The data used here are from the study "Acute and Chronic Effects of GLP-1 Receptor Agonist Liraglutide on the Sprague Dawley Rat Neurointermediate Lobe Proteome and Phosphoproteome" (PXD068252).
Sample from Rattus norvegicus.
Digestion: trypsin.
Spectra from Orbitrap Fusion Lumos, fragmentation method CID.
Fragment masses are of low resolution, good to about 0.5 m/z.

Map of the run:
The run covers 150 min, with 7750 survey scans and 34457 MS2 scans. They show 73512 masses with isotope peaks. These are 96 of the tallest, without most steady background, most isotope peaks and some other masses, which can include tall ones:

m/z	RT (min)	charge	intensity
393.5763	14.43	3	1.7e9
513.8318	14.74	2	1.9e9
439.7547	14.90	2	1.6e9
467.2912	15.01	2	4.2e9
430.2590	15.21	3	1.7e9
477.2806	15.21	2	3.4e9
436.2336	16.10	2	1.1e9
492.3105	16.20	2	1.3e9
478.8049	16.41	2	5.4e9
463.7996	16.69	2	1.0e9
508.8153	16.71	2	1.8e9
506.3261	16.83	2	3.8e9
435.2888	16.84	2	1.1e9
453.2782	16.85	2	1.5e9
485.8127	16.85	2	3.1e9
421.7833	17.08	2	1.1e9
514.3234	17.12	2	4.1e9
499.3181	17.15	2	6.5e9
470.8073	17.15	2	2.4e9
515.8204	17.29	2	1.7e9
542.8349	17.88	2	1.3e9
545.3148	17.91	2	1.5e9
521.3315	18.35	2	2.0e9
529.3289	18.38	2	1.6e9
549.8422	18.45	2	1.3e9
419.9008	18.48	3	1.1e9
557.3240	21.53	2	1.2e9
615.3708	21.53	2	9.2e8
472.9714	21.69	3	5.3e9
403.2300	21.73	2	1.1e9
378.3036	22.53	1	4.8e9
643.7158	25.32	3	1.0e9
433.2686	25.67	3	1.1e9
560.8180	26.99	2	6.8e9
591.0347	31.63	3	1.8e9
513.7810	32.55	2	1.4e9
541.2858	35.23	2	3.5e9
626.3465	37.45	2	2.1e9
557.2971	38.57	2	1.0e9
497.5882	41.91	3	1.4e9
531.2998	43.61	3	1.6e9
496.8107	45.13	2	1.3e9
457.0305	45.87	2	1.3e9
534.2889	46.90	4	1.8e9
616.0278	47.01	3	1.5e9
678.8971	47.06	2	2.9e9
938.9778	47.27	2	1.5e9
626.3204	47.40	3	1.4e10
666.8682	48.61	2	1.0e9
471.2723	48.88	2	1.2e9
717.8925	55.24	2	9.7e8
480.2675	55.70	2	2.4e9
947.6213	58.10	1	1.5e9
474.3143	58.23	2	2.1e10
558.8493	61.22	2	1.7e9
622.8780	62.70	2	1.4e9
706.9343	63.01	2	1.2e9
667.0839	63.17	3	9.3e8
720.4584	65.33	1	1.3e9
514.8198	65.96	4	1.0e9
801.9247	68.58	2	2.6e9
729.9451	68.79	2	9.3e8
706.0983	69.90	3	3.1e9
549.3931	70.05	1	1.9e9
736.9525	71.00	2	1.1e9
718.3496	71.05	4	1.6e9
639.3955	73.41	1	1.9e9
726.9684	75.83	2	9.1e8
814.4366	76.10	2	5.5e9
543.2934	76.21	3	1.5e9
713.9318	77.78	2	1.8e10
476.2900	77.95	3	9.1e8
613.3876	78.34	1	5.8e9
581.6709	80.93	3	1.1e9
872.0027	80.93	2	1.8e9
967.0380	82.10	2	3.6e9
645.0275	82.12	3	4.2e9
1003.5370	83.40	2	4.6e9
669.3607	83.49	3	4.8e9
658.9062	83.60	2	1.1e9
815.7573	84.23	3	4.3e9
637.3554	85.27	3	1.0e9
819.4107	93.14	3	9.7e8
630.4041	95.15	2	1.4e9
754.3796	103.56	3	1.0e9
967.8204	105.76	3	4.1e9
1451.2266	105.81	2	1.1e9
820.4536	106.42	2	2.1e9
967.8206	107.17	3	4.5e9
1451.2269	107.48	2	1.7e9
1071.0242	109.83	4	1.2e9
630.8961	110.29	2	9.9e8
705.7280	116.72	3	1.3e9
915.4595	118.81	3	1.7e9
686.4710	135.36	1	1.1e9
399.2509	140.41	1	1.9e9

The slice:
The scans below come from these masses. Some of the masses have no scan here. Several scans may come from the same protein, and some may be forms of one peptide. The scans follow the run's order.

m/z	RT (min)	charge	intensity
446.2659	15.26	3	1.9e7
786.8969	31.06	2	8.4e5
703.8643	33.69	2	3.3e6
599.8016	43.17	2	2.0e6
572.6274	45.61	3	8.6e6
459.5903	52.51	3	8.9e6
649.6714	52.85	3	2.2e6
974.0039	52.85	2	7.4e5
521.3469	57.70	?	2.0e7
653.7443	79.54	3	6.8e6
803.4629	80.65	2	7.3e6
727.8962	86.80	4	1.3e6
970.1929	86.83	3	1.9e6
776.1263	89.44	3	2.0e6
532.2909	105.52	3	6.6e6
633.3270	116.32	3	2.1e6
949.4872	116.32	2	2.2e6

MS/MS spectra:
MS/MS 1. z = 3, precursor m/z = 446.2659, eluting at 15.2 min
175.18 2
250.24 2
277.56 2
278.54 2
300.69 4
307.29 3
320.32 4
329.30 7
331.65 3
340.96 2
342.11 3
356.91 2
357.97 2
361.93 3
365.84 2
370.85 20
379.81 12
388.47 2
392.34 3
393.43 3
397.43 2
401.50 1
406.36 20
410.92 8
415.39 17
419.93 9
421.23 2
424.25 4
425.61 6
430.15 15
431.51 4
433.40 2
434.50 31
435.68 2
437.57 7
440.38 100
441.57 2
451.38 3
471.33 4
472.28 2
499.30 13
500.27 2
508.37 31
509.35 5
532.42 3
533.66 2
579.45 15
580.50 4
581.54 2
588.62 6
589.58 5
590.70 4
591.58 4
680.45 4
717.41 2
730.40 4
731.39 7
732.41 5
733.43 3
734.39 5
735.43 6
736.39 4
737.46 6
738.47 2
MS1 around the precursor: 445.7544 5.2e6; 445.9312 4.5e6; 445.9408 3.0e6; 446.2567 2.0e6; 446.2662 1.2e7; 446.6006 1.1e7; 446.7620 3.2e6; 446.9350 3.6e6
Annotated peaks: 329.30 = b4^2; 370.85 = b5-18^2; 379.81 = b5^2; 406.36 = b6-18^2; 410.92 = y6-18^2; 415.39 = b6^2; 419.93 = y6^2; 440.38 = prec-18^3; 451.38 = y1; 471.33 = a2; 499.30 = b2; 500.27 = b2 iso1; 508.37 = y2; 509.35 = y2 iso1; 579.45 = y3; 580.50 = y3 iso1; 680.45 = y4; 737.46 = y5; 738.47 = y5 iso1
First choice: (+304.21)-GHTGTAGK(+304.21)
Posterior probability: 0.99
Alternative assignments: n/a
Protein: Angiopoietin-1 (Angpt1, O35460)

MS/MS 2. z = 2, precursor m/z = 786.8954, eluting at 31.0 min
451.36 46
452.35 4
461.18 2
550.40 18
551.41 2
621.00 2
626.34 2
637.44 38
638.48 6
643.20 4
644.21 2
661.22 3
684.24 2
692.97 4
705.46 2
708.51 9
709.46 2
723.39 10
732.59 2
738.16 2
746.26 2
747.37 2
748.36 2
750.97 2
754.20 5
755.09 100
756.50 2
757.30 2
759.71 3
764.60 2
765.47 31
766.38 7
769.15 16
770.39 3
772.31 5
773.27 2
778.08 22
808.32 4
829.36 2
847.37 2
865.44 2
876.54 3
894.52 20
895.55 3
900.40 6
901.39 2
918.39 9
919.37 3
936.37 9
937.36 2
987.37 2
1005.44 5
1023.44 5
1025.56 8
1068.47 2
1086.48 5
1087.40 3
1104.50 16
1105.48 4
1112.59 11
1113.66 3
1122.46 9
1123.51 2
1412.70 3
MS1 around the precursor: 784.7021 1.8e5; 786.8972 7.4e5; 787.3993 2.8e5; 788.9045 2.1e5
Annotated peaks: 451.36 = y1; 452.35 = y1 iso1; 461.18 = b5; 550.40 = y2; 551.41 = y2 iso1; 621.00 = y9^2; 637.44 = y3; 638.48 = y3 iso1; 661.22 = b7-18; 692.97 = y11^2; 708.51 = y4; 709.46 = y4 iso1; 747.37 = y5-18; 765.47 = y5; 766.38 = y5 iso1; 778.08 = prec-18^2; 808.32 = b8; 847.37 = b9-18; 876.54 = y6-18; 894.52 = y6; 895.55 = y6 iso1; 918.39 = b10-18; 936.37 = b10; 937.36 = b10 iso1; 1005.44 = b11-18; 1023.44 = b11; 1025.56 = y7; 1104.50 = b12-18; 1112.59 = y8; 1113.66 = y8 iso1; 1122.46 = b12; 1123.51 = b12 iso1
First choice: STGSQSMEGASVK(+304.21)
Posterior probability: 0.99
Alternative assignments: n/a
Protein: WASH complex subunit 2 (Washc2, Q80X08)

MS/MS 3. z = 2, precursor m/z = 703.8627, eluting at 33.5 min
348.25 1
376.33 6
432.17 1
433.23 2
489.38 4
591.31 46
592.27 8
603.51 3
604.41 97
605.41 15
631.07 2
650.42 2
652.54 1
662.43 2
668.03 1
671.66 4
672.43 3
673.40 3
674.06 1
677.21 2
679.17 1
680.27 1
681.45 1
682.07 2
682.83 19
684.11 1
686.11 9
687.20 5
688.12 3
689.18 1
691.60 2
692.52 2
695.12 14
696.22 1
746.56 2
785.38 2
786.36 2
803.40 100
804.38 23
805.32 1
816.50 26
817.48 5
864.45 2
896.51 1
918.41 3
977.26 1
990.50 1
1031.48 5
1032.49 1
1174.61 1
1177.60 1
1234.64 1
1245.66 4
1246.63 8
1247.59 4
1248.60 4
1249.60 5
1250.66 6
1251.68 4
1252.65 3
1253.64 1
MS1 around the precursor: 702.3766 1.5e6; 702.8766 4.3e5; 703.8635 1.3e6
Annotated peaks: 489.38 = b2; 591.31 = y6; 592.27 = y6 iso1; 604.41 = b3; 605.41 = b3 iso1; 673.40 = a4; 695.12 = prec-18^2; 786.36 = y8-17; 803.40 = y8; 804.38 = y8 iso1; 816.50 = b5; 817.48 = b5 iso1; 918.41 = y9
First choice: (+304.21)-ALDPDSGANSR
Posterior probability: 0.90
Alternative assignments: n/a
Protein: Protocadherin-16 (Dchs1, D4ACX8)

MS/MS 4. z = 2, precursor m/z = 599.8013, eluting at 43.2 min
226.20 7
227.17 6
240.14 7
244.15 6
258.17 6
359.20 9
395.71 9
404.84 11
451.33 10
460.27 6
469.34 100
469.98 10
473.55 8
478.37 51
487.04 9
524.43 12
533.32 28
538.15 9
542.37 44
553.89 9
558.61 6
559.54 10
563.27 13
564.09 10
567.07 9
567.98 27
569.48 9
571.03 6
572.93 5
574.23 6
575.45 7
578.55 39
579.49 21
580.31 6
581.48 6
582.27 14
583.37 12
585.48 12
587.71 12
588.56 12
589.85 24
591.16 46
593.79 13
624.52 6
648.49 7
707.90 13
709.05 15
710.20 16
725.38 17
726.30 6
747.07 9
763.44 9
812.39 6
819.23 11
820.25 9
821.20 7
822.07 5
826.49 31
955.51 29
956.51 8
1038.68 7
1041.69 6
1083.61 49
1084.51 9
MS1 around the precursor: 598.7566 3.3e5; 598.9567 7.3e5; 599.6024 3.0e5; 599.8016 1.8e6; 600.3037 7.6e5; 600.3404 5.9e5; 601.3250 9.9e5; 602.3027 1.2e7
Annotated peaks: 226.20 = y2-18; 244.15 = y2; 575.45 = y5; 591.16 = prec-18^2; 624.52 = b3; 725.38 = b4; 726.30 = b4 iso1; 763.44 = y7; 826.49 = b5; 955.51 = b6; 956.51 = b6 iso1; 1083.61 = b7; 1084.51 = b7 iso1
First choice: (+304.21)-MTSTTEQP
Posterior probability: 0.98
Alternative assignments: n/a
Protein: Neurabin-1 (Ppp1r9a, O35867)

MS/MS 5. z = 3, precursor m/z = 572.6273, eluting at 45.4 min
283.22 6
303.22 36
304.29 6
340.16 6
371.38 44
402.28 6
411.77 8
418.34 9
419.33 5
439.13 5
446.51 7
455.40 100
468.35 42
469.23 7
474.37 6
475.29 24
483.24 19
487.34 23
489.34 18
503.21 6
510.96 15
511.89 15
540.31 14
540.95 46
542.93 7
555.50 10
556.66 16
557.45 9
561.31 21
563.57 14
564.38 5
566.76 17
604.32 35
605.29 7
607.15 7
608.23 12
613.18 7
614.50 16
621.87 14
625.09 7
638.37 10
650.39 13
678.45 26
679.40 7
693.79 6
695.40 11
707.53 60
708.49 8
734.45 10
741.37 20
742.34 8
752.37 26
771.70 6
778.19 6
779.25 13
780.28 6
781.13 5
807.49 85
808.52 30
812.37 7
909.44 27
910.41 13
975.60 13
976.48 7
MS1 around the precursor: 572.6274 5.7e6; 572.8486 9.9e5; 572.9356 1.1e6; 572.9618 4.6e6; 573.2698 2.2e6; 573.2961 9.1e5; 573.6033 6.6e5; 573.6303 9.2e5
Annotated peaks: 303.22 = y3; 371.38 = y7^2; 418.34 = y4; 455.40 = y9^2; 468.35 = b1; 469.23 = b1 iso1; 489.34 = y5; 510.96 = y10-18^2; 566.76 = prec-18^3; 604.32 = y6; 605.29 = y6 iso1; 614.50 = b8^2; 625.09 = y12^2; 678.45 = b3; 679.40 = b3 iso1; 707.53 = b10^2; 741.37 = y7; 742.34 = y7 iso1; 807.49 = b4; 808.52 = b4 iso1; 812.37 = y8; 909.44 = y9; 910.41 = y9 iso1; 975.60 = b6; 976.48 = b6 iso1
First choice: (+304.21)-YPLEPAHDADAGR
Posterior probability: 0.99
Alternative assignments: n/a
Protein: Protocadherin-16 (Dchs1, D4ACX8)

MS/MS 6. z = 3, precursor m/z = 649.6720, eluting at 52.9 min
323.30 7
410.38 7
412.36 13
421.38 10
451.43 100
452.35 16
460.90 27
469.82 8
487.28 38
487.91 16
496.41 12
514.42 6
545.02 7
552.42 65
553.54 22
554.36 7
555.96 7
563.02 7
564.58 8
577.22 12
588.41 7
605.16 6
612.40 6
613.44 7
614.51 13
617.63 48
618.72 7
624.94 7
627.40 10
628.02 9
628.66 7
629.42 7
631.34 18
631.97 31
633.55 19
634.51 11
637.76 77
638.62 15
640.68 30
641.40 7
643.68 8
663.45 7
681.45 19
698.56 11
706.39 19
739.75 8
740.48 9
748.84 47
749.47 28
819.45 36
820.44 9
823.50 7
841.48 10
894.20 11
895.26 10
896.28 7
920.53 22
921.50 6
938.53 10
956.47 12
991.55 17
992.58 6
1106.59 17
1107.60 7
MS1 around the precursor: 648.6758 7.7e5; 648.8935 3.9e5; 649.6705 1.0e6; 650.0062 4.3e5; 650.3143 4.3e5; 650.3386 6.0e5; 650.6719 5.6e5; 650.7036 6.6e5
Annotated peaks: 421.38 = y4^2; 451.43 = y1; 452.35 = y1 iso1; 460.90 = b6^2; 487.28 = b7-18^2; 496.41 = b7^2; 514.42 = y6^2; 552.42 = y2; 553.54 = y2 iso1; 577.22 = b3; 612.40 = y8-18^2; 624.94 = b9-18^2; 663.45 = y3-18; 681.45 = y3; 698.56 = b10^2; 706.39 = b4; 748.84 = b11^2; 819.45 = b5; 820.44 = b5 iso1; 823.50 = y4-18; 841.48 = y4; 920.53 = b6; 921.50 = b6 iso1; 938.53 = y5-18; 956.47 = y5; 991.55 = b7; 992.58 = b7 iso1; 1106.59 = b8; 1107.60 = b8 iso1
First choice: (+304.21)-SNAELTADC(+57.02)ETK(+304.21)
Posterior probability: 0.99
Alternative assignments: n/a
Protein: Kininogen-1 (Kng1, P08934)

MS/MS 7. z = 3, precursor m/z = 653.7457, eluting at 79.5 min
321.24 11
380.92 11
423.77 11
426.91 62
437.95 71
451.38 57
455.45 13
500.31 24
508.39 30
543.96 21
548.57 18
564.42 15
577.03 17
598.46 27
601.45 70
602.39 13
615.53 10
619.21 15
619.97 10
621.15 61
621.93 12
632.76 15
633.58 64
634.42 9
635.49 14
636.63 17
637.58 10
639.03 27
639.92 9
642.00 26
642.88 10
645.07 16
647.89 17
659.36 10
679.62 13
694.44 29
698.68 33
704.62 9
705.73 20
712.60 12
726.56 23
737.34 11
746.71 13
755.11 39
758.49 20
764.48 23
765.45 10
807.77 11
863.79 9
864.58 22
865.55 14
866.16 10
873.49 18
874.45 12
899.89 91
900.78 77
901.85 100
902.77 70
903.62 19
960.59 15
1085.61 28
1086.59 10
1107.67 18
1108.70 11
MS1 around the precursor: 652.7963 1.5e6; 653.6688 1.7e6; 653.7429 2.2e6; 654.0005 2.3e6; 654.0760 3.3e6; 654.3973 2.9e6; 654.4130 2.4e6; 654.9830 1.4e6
Annotated peaks: 451.38 = y1; 455.45 = b3^2; 508.39 = y2; 548.57 = b5^2; 633.58 = b7^2; 647.89 = prec-18^3; 694.44 = y3; 726.56 = b8^2; 755.11 = b9^2; 864.58 = y5; 865.55 = y5 iso1
First choice: (+304.21)-K(+304.21)ATVSGLWGK(+304.21)
Posterior probability: 0.99
Alternative assignments: n/a
Protein: Hemoglobin subunit beta-2 (P11517) (or a close relative)

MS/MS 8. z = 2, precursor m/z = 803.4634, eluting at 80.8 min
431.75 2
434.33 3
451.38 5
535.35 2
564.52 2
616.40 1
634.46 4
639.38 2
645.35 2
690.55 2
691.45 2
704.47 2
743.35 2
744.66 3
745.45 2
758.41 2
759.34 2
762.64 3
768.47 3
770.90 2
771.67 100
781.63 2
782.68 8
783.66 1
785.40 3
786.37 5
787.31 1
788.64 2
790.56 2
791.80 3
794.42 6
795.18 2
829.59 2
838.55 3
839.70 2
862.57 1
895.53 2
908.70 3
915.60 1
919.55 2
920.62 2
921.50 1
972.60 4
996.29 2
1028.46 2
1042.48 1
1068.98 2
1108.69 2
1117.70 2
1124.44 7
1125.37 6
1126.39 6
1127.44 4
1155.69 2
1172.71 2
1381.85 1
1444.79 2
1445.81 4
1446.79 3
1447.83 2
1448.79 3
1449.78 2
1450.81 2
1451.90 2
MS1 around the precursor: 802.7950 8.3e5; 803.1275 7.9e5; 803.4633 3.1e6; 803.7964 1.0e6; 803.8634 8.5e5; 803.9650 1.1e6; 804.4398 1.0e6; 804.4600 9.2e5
Annotated peaks: 451.38 = y1; 535.35 = b2; 634.46 = b3; 691.45 = b4; 768.47 = y4; 838.55 = b5; 839.70 = b5 iso1; 895.53 = b6; 972.60 = y6; 1172.71 = y8
First choice: (+304.21)-ETVGFGM(+15.99)LK(+304.21)
Posterior probability: 0.90
Alternative assignments: n/a
Protein: Ragulator complex protein LAMTOR2 (Lamtor2, A6J687)

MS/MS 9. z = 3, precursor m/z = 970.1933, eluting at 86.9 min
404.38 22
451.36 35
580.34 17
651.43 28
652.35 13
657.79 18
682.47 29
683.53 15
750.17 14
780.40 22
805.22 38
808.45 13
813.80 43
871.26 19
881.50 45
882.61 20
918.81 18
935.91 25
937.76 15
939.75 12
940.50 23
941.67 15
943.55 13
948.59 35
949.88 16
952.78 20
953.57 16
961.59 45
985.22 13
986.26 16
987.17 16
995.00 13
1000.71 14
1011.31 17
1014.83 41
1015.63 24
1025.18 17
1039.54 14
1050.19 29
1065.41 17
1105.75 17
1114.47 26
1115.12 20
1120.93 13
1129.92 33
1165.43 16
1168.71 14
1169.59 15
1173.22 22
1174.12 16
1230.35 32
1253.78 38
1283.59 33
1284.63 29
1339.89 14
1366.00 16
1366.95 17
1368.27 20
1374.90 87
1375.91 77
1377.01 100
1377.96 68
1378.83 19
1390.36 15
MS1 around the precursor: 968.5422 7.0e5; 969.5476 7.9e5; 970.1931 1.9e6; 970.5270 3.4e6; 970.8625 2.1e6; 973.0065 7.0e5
Annotated peaks: 404.38 = b1; 451.36 = y1; 580.34 = y2; 651.43 = y3; 652.35 = y3 iso1; 682.47 = b3; 683.53 = b3 iso1; 780.40 = y4; 813.80 = y9^2; 871.26 = y10^2; 881.50 = y5; 882.61 = y5 iso1; 940.50 = b5; 941.67 = b5 iso1; 985.22 = y12^2; 1014.83 = b12^2; 1039.54 = b6; 1065.41 = b13^2; 1114.47 = y14^2; 1129.92 = b14^2; 1165.43 = b15^2; 1168.71 = b7; 1283.59 = b8; 1284.63 = b8 iso1
First choice: (+304.21)-VYDEEVEDQALK(+304.21)TEAEK(+304.21)
Posterior probability: 0.99
Alternative assignments: n/a
Protein: WASH complex subunit 2 (Washc2, Q80X08)

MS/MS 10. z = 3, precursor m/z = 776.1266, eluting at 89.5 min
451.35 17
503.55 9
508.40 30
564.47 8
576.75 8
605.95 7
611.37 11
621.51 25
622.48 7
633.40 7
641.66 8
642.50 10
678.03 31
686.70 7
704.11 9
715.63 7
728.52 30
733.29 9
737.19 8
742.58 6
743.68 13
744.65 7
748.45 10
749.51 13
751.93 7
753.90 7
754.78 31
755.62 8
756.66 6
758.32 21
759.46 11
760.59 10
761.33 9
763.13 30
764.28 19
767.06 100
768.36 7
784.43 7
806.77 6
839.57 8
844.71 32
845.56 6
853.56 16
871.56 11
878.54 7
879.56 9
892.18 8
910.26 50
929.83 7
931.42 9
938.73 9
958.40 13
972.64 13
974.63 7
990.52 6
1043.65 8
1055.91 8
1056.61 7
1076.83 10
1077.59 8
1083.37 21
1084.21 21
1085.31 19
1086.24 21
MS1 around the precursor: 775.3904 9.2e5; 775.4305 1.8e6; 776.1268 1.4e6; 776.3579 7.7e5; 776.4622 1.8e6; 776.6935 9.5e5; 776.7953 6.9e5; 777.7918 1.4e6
Annotated peaks: 451.35 = y1; 508.40 = y2; 621.51 = y3; 633.40 = b6-18^2; 642.50 = b6^2; 678.03 = b7^2; 728.52 = b8^2; 763.13 = b9-18^2; 784.43 = y4; 844.71 = b10-18^2; 853.56 = b10^2 or y5-18; 871.56 = y5; 910.26 = b11^2; 938.73 = b12^2; 972.64 = y6; 1043.65 = y7
First choice: (+304.21)-K(+304.21)NLTSMATSYLGK(+304.21)
Posterior probability: 0.99
Alternative assignments: n/a
Protein: Golgi apparatus membrane protein TVP23 homolog (Tvp23b, A6HFC9)

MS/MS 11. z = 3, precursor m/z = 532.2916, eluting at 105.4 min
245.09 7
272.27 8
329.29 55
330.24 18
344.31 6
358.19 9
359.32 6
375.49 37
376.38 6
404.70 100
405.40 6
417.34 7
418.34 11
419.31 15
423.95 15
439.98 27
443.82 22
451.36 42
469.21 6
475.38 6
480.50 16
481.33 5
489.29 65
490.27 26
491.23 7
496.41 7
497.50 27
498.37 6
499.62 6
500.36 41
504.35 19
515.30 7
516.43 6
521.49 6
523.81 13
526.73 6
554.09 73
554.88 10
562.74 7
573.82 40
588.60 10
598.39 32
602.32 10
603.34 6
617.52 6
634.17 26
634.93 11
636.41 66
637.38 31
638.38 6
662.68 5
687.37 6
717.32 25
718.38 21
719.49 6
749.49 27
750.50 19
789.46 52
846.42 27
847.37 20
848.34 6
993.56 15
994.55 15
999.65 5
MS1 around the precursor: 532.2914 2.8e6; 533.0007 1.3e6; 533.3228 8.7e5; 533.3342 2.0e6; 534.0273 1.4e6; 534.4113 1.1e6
Annotated peaks: 272.27 = y2; 329.29 = y3; 418.34 = b1; 423.95 = y7^2; 439.98 = b5^2; 480.50 = y8^2; 489.29 = b2 or y4; 497.50 = b6^2; 554.09 = b7^2 or y9^2; 602.32 = y5; 634.17 = b8^2; 636.41 = b3; 637.38 = b3 iso1; 717.32 = y6; 749.49 = b4; 846.42 = y7; 993.56 = b6
First choice: (+304.21)-LAFIEDLC(+57.02)GPR
Posterior probability: 0.99
Alternative assignments: n/a
Protein: Extracellular matrix protein 1 (Ecm1, Q62894)

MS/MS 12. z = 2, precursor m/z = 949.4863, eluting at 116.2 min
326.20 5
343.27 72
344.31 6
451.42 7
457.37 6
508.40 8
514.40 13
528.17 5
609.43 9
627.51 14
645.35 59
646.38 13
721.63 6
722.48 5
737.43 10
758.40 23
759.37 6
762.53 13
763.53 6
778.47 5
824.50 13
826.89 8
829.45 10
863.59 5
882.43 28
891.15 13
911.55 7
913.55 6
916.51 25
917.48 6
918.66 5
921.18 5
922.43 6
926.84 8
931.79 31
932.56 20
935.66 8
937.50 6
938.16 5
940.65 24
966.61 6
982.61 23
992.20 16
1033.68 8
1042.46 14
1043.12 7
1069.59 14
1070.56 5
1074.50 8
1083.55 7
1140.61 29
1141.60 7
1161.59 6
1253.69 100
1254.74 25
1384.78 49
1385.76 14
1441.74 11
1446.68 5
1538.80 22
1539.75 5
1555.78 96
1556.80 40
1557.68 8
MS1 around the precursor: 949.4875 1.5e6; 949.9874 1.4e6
Annotated peaks: 326.20 = y3-17; 343.27 = y3; 457.37 = y4; 514.40 = y5; 645.35 = y6; 646.38 = y6 iso1; 737.43 = b4; 758.40 = y7; 759.37 = y7 iso1; 824.50 = b5; 829.45 = y8; 911.55 = b6; 916.51 = y9; 917.48 = y9 iso1; 940.65 = prec-18^2; 982.61 = b7; 1069.59 = b8; 1070.56 = b8 iso1; 1074.50 = y11; 1140.61 = b9; 1141.60 = b9 iso1; 1161.59 = y12; 1253.69 = b10; 1254.74 = b10 iso1; 1384.78 = b11; 1385.76 = b11 iso1; 1441.74 = b12; 1446.68 = y15; 1538.80 = b13-17; 1539.75 = b13-17 iso1; 1555.78 = b13; 1556.80 = b13 iso1
First choice: (+304.21)-FGDLSSASAIMGNPQV
Posterior probability: 0.99
Alternative assignments: n/a
Protein: Hemoglobin subunit beta-2 (P11517) (or a close relative)

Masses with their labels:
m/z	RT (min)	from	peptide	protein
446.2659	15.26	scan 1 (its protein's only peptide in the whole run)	(+304.21)-GHTGTAGK(+304.21)	Angpt1 (rests on one peptide)
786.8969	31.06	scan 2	STGSQSMEGASVK(+304.21)	Washc2
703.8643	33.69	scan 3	(+304.21)-ALDPDSGANSR	Dchs1
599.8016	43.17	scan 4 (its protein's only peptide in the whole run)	(+304.21)-MTSTTEQP	Ppp1r9a (rests on one peptide)
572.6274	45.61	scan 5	(+304.21)-YPLEPAHDADAGR	Dchs1
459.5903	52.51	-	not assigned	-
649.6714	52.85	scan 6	(+304.21)-SNAELTADC(+57.02)ETK(+304.21)	Kng1
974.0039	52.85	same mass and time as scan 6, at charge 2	(+304.21)-SNAELTADC(+57.02)ETK(+304.21)	Kng1
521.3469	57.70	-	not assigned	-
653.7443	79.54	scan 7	(+304.21)-K(+304.21)ATVSGLWGK(+304.21)	Hemoglobin subunit beta-2 (P11517) (or a close relative)
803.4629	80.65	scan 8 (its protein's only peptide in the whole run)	(+304.21)-ETVGFGM(+15.99)LK(+304.21)	Lamtor2 (rests on one peptide)
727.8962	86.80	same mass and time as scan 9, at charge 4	(+304.21)-VYDEEVEDQALK(+304.21)TEAEK(+304.21)	Washc2
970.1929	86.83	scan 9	(+304.21)-VYDEEVEDQALK(+304.21)TEAEK(+304.21)	Washc2
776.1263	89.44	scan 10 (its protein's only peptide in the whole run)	(+304.21)-K(+304.21)NLTSMATSYLGK(+304.21)	Tvp23b (rests on one peptide)
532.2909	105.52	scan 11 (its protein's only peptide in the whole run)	(+304.21)-LAFIEDLC(+57.02)GPR	Ecm1 (rests on one peptide)
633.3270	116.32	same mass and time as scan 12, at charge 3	(+304.21)-FGDLSSASAIMGNPQV	Hemoglobin subunit beta-2 (P11517) (or a close relative)
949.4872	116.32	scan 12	(+304.21)-FGDLSSASAIMGNPQV	Hemoglobin subunit beta-2 (P11517) (or a close relative)

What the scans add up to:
- Scans 2 and 9: 2 peptides of WASH complex subunit 2 (Washc2, Q80X08). These scans cover residues 98-114 and 1127-1139 of its 1328 residues.
- Scans 3 and 5: 2 peptides of Protocadherin-16 (Dchs1, D4ACX8). These scans cover residues 156-168 and 912-922 of its 3291 residues.
- Scans 7 and 12: 2 peptides of Hemoglobin subunit beta-2 (P11517). These scans cover residues 9-18 and 46-61 of its 147 residues.